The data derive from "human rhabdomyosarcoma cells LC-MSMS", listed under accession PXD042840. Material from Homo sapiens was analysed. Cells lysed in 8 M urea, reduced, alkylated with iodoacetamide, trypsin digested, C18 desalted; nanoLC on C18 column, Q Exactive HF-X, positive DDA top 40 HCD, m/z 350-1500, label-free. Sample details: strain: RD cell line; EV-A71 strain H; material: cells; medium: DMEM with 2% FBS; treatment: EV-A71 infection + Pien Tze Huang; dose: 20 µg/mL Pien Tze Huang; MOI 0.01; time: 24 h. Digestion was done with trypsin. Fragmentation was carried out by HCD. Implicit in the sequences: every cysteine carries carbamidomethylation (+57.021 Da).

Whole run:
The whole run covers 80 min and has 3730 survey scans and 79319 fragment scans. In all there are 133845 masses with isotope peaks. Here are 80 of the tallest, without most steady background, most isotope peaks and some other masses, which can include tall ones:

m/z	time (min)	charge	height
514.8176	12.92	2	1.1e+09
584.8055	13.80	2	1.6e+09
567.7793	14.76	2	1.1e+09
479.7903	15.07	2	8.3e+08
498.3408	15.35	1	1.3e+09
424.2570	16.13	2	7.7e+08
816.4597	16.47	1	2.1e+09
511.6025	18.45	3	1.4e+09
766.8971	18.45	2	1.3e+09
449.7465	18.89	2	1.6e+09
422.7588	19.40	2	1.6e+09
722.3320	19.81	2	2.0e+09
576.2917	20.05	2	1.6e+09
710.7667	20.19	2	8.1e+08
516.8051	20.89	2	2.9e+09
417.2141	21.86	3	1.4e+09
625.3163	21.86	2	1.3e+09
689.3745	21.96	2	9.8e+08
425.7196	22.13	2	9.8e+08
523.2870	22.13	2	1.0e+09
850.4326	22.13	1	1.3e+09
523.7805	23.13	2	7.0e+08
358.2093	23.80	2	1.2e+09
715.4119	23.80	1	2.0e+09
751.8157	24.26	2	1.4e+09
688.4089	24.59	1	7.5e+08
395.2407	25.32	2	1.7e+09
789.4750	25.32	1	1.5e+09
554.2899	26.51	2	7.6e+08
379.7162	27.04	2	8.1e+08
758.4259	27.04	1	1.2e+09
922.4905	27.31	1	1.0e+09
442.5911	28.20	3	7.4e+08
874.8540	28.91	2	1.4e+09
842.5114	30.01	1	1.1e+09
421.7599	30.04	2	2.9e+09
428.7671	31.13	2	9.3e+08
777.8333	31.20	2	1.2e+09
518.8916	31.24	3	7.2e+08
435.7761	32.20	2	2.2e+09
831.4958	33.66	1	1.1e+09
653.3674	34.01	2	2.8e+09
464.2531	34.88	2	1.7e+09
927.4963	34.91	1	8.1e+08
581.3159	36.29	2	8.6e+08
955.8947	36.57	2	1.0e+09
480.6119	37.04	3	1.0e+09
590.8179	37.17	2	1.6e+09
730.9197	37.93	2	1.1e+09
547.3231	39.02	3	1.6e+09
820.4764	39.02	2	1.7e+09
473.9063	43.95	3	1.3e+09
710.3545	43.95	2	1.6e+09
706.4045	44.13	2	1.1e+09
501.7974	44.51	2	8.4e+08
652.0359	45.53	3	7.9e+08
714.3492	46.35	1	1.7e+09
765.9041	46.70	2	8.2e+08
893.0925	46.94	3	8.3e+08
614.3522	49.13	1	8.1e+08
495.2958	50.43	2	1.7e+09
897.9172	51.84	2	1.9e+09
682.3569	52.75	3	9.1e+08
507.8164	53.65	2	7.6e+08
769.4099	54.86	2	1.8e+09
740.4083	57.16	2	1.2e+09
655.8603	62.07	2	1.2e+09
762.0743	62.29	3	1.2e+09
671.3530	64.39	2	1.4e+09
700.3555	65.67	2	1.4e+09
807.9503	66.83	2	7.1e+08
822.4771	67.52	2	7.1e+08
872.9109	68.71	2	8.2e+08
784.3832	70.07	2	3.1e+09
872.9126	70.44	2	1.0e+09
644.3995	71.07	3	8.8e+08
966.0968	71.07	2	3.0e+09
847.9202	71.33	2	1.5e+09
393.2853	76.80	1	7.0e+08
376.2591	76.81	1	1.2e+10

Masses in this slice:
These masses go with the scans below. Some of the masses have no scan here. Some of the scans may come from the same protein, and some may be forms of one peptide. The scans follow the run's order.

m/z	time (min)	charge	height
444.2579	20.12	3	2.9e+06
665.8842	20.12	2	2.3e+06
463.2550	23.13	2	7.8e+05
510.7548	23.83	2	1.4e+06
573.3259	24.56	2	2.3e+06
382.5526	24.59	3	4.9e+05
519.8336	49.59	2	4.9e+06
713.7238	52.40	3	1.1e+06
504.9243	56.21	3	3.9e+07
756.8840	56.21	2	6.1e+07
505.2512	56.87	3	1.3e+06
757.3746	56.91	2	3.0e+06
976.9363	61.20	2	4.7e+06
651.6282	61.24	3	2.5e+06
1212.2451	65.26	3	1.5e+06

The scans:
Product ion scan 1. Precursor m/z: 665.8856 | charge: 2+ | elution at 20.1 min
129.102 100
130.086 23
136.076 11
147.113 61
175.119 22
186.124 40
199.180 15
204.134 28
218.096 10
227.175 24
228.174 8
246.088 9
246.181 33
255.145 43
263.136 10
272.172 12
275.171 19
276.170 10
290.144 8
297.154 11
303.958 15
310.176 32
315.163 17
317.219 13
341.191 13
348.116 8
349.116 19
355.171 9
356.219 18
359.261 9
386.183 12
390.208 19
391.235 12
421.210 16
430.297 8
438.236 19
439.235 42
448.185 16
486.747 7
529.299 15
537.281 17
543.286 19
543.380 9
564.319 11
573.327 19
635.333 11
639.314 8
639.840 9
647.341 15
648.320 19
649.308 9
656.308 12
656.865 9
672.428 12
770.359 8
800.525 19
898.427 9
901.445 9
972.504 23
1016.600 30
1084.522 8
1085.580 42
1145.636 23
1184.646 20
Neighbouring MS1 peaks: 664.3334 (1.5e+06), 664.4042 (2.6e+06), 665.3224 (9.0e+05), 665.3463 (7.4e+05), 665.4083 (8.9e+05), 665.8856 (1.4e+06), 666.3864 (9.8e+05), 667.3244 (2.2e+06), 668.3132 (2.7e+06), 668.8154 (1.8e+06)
Proposed peptides:
1. GKESEKELALVK, probability 99%
From: Cation-dependent mannose-6-phosphate receptor (M6PR, P20645)
Peak annotations:
ion	m/z
y1-H2O	129.102
y1-NH3	130.086
y1	147.113
b2	186.124
y2	246.181
b3-H2O	297.154
b3	315.163
y3	359.261
b7-NH3²⁺	386.183
y4	430.297
b9²⁺	486.747
b10²⁺	543.286
y5	543.380
y10-H2O²⁺	564.319
y10²⁺	573.327
precursor-H2O²⁺	656.865
y6	672.428
b7-H2O	770.359
y7	800.525
b8	901.445
b9	972.504
y9	1016.600
b10	1085.580
y10	1145.636
b11	1184.646

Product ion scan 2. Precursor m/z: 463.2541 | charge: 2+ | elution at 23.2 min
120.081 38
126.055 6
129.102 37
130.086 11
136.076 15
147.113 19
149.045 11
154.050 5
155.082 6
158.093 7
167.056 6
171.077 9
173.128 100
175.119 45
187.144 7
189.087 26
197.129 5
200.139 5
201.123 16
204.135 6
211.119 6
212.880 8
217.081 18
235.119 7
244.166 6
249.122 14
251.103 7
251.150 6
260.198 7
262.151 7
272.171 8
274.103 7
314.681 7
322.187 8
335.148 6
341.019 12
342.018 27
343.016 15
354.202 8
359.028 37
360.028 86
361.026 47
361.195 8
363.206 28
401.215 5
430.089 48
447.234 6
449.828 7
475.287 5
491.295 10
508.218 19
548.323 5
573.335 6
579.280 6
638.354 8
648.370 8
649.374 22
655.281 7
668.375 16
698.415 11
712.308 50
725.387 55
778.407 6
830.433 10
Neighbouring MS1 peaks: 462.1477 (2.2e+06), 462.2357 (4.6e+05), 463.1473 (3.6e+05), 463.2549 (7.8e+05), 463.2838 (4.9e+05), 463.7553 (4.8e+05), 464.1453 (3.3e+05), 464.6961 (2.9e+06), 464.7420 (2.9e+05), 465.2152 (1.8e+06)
Proposed peptides:
1. TVSYTNLK, probability 99%
From: Discoidin domain-containing receptor 2 (DDR2, Q16832)
Peak annotations:
ion	m/z
y1-H2O	129.102
y1-NH3	130.086
Imm-Y	136.076
y1	147.113
a2	173.128
b2	201.123
y2	260.198
y4	475.287
y5	638.354
y6	725.387

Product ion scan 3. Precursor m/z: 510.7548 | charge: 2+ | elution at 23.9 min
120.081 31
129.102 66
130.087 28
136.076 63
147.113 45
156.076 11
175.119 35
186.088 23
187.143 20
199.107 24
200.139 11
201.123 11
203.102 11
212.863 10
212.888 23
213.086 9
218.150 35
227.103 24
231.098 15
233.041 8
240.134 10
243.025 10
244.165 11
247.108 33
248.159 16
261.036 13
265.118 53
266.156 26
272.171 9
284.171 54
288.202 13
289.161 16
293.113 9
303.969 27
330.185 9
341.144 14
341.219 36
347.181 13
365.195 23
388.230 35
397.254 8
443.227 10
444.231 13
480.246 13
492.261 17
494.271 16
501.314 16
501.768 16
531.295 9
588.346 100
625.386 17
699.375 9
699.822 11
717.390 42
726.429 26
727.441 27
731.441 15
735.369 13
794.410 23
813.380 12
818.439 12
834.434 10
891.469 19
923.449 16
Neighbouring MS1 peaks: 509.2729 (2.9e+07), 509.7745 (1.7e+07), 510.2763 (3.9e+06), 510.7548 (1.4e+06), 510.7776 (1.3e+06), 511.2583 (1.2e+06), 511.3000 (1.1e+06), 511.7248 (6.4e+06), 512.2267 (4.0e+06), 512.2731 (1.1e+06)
Proposed peptides:
1. PENTVFDAK, probability 99%
From: Endoplasmic reticulum chaperone BiP (HSPA5, P11021)
Peak annotations:
ion	m/z
Imm-F	120.081
y1-H2O	129.102
y1-NH3	130.087
y1	147.113
a2	199.107
y2-H2O	200.139
y2-NH3	201.123
y2	218.150
b2	227.103
b3	341.144
y4	480.246
y7	794.410
y8	923.449

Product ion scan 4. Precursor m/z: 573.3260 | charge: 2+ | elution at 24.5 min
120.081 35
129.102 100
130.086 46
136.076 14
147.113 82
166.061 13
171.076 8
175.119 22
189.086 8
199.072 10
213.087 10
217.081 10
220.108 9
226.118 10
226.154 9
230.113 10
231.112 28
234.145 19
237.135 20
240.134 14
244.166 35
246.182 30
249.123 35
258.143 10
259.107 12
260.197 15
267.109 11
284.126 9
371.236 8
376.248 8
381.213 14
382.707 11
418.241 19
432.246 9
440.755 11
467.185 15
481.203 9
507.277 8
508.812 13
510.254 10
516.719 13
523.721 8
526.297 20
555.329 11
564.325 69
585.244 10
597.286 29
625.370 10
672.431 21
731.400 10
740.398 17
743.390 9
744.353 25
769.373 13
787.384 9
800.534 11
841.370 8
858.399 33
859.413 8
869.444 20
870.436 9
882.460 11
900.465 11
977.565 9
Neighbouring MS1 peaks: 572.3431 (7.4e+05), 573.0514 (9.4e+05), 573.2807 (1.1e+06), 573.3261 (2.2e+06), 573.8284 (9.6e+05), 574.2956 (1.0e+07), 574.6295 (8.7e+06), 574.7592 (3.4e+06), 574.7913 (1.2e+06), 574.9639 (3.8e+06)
Compared with scan 1, the neutral mass is about 185.12 Da lighter. Recurring here: scan 1's y1, y2, y6 and y7. Moved by the same mass: that scan's b9 to 787.384 (b7 here), b10 to 900.465 (b8 here).
Proposed peptides:
1. ESEKELALVK, probability 99%
From: Cation-dependent mannose-6-phosphate receptor (M6PR, P20645)
Peak annotations:
ion	m/z
y1-H2O	129.102
y1-NH3	130.086
y1	147.113
a2	189.086
b2-H2O	199.072
b2	217.081
y2	246.182
y9²⁺	508.812
precursor-H2O²⁺	564.325
b5-H2O	585.244
y6	672.431
b7-H2O	769.373
b7	787.384
y7	800.534
b8-H2O	882.460
b8	900.465

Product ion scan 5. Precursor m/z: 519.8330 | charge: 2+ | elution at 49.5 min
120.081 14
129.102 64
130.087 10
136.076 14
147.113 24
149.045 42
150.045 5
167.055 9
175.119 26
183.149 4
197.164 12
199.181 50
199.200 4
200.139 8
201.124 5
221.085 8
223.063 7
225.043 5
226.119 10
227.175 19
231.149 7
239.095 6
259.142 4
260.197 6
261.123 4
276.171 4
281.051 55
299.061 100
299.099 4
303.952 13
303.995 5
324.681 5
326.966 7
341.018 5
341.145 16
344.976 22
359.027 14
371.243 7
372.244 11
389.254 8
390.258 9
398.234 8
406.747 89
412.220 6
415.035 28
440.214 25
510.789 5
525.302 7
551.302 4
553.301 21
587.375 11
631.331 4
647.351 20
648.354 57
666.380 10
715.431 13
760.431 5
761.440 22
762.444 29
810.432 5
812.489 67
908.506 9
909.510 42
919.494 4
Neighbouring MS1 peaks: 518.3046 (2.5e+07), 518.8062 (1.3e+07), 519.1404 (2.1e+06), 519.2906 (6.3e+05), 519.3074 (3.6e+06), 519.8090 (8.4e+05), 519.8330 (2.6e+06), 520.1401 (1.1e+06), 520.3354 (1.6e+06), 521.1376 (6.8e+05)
Proposed peptides:
1. ILPQDVILK, probability 99%
From: Probable ATP-dependent RNA helicase DDX27 (DDX27, Q96GQ7)
Peak annotations:
ion	m/z
y1-H2O	129.102
y1-NH3	130.087
y1	147.113
a2	199.181
b2	227.175
y2	260.197
PQD internal	341.145
y7-NH3²⁺	398.234
y7²⁺	406.747
PQDV internal	440.214
PQDVI internal	553.301
y5	587.375
b6	666.380
y6	715.431
b7-NH3	762.444
y7	812.489

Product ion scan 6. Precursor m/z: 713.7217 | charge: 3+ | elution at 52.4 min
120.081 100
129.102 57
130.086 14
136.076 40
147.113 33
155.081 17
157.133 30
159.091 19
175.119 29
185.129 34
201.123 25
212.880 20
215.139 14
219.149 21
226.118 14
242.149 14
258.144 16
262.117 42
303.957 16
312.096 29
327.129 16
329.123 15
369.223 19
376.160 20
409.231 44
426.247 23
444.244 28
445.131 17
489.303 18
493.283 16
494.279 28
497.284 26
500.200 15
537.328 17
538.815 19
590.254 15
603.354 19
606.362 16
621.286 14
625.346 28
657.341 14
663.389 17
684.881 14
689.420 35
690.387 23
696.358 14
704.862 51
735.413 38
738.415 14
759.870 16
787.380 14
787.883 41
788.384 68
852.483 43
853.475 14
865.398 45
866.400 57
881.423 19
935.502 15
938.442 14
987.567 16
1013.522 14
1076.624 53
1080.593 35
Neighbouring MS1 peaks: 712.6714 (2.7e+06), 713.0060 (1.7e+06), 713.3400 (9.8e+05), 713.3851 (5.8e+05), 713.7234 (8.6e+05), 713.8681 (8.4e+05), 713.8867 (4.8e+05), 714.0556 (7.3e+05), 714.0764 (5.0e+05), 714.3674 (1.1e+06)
Proposed peptides:
1. IAEENLTYAELELIKPHR, probability 90%
From: V-set and transmembrane domain-containing protein 4 (VSTM4, Q8IW00)
Peak annotations:
ion	m/z
Imm-Y	136.076
a2	157.133
y1	175.119
b2	185.129
y3	409.231
y4	537.328
y10²⁺	603.354
y11²⁺	684.881
y12²⁺	735.413
y17²⁺	1013.522

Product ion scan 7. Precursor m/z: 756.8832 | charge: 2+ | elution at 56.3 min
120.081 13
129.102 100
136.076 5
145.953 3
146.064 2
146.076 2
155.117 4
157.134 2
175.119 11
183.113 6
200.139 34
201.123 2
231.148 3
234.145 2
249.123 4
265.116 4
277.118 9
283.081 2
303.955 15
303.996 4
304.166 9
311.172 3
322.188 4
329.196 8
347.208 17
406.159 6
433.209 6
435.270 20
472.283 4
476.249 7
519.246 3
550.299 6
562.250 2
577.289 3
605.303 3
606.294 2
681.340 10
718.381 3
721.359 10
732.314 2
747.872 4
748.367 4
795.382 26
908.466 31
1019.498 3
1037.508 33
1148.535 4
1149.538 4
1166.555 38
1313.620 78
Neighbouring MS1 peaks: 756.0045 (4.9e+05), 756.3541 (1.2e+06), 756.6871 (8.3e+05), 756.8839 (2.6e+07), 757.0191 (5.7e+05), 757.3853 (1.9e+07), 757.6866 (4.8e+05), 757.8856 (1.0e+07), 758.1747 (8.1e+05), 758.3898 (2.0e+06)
Proposed peptides:
1. AKFEELNMDLFR, probability 99%
From: Endoplasmic reticulum chaperone BiP (HSPA5, P11021)
Peak annotations:
ion	m/z
Imm-F	120.081
y1	175.119
b2-NH3	183.113
b2	200.139
FE-CO internal	249.123
FE internal	277.118
y2	322.188
b3-H2O	329.196
b3	347.208
FEE internal	406.159
y3	435.270
b4	476.249
FEEL internal	519.246
y4	550.299
y5	681.340
b6	718.381
y11²⁺	721.359
precursor-H2O²⁺	747.872
precursor-NH3²⁺	748.367
y6	795.382
y7	908.466
y8-H2O	1019.498
y8	1037.508
y9-H2O	1148.535
y9-H2O M+1	1149.538
y9	1166.555
y10	1313.620

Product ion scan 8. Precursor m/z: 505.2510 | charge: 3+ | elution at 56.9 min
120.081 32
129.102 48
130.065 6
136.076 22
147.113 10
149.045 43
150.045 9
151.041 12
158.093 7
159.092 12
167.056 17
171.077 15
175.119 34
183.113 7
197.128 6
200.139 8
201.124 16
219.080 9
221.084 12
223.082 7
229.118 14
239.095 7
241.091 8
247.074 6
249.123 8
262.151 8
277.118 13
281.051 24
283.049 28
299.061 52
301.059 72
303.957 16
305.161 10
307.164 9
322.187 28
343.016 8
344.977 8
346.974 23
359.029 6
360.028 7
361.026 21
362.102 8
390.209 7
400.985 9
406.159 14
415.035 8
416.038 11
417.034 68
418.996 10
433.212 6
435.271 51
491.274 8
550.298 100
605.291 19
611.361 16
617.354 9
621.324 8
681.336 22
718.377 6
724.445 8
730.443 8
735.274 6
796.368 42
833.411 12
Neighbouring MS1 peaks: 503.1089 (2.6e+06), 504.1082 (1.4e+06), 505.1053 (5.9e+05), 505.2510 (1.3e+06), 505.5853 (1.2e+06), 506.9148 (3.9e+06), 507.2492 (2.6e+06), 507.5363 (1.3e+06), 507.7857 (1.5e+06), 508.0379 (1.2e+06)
Compared with scan 7, the neutral mass is about 0.98 Da heavier. The peaks in common include that scan's b2, b6, y1, y2, y3, y4 and y5. Moved by the same mass: scan 7's y6 to 796.368.
Proposed peptides:
1. AKFEELN[+0.9840]MDLFR, probability 99%
From: Endoplasmic reticulum chaperone BiP (HSPA5, P11021)
Peak annotations:
ion	m/z
Imm-F	120.081
y1-NH3	158.093
y1	175.119
b2-NH3	183.113
b2	200.139
y2-NH3	305.161
y2	322.187
N[+0.9840]MD internal	362.102
FEE internal	406.159
y3	435.271
y4	550.298
b5	605.291
y5	681.336
b6	718.377
y6	796.368
b7	833.411

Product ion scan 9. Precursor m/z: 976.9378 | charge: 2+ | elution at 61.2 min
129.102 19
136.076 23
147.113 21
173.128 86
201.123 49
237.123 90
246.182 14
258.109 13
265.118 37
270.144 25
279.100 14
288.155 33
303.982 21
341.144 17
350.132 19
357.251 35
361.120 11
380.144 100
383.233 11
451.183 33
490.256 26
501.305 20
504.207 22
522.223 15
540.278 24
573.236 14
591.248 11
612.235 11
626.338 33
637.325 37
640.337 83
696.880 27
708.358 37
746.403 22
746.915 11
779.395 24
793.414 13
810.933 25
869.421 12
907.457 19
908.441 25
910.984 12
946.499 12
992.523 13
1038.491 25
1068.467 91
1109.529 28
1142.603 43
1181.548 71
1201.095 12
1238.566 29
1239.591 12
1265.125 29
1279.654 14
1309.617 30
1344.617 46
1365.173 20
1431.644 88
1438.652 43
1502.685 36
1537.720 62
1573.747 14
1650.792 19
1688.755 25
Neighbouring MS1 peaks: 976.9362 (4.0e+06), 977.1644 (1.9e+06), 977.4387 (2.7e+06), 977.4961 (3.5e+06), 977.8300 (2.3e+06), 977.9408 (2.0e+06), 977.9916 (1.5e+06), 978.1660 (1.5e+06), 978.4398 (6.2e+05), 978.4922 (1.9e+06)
Proposed peptides:
1. TYDAASYICEAAFDEVK, probability 99%
From: Lamina-associated polypeptide 2, isoform alpha (TMPO, P42166)
Peak annotations:
ion	m/z
y1-H2O	129.102
Imm-Y	136.076
y1	147.113
a2	237.123
y2	246.182
DAA internal	258.109
b2	265.118
YD internal	279.100
CEA internal	361.120
b3	380.144
b4	451.183
y4	490.256
b5-H2O	504.207
b5	522.223
b6-H2O	591.248
y5	637.325
y6	708.358
y7	779.395
y8	908.441
y9	1068.467
y10	1181.548
y11	1344.617
y12	1431.644
y13	1502.685
y14	1573.747
y15	1688.755

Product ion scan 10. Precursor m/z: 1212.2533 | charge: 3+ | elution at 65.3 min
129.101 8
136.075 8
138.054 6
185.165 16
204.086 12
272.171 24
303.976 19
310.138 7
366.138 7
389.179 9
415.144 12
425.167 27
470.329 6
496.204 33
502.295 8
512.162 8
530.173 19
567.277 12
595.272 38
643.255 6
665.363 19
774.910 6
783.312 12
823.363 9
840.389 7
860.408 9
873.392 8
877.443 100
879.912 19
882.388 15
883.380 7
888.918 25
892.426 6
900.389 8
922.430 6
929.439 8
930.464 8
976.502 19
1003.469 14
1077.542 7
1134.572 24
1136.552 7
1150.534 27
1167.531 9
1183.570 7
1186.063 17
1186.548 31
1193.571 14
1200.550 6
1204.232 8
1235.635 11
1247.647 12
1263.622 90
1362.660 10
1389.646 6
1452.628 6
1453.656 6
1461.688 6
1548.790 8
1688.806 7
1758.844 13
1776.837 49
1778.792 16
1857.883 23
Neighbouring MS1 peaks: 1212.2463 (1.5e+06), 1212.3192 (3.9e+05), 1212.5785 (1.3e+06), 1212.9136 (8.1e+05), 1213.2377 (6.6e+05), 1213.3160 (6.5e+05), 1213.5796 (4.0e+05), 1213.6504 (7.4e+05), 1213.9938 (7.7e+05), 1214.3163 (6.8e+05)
Proposed peptides: no peptide assigned

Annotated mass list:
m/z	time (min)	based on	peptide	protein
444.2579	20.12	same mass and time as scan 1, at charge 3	GKESEKELALVK	M6PR
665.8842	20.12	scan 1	GKESEKELALVK	M6PR
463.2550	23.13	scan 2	TVSYTNLK	DDR2
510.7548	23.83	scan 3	PENTVFDAK	HSPA5
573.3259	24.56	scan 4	ESEKELALVK	M6PR
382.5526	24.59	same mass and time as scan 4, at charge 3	ESEKELALVK	M6PR
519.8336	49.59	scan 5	ILPQDVILK	DDX27
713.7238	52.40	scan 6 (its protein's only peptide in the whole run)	IAEENLTYAELELIKPHR	VSTM4 (rests on one peptide)
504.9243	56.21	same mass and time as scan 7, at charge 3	AKFEELNMDLFR	HSPA5
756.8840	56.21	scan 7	AKFEELNMDLFR	HSPA5
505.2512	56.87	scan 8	AKFEELN[+0.9840]MDLFR	HSPA5
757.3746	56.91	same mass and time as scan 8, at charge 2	AKFEELN[+0.9840]MDLFR	HSPA5
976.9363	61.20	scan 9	TYDAASYICEAAFDEVK	TMPO
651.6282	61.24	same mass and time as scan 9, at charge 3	TYDAASYICEAAFDEVK	TMPO
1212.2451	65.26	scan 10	unassigned	-

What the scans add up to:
- Scans 1 and 4: 2 peptides of Cation-dependent mannose-6-phosphate receptor (M6PR, P20645). These scans cover residues 39-50 of its 277 residues.
- Scans 3, 7 and 8: 2 peptides of Endoplasmic reticulum chaperone BiP (HSPA5, P11021). These scans cover residues 88-96 and 325-336 of its 654 residues.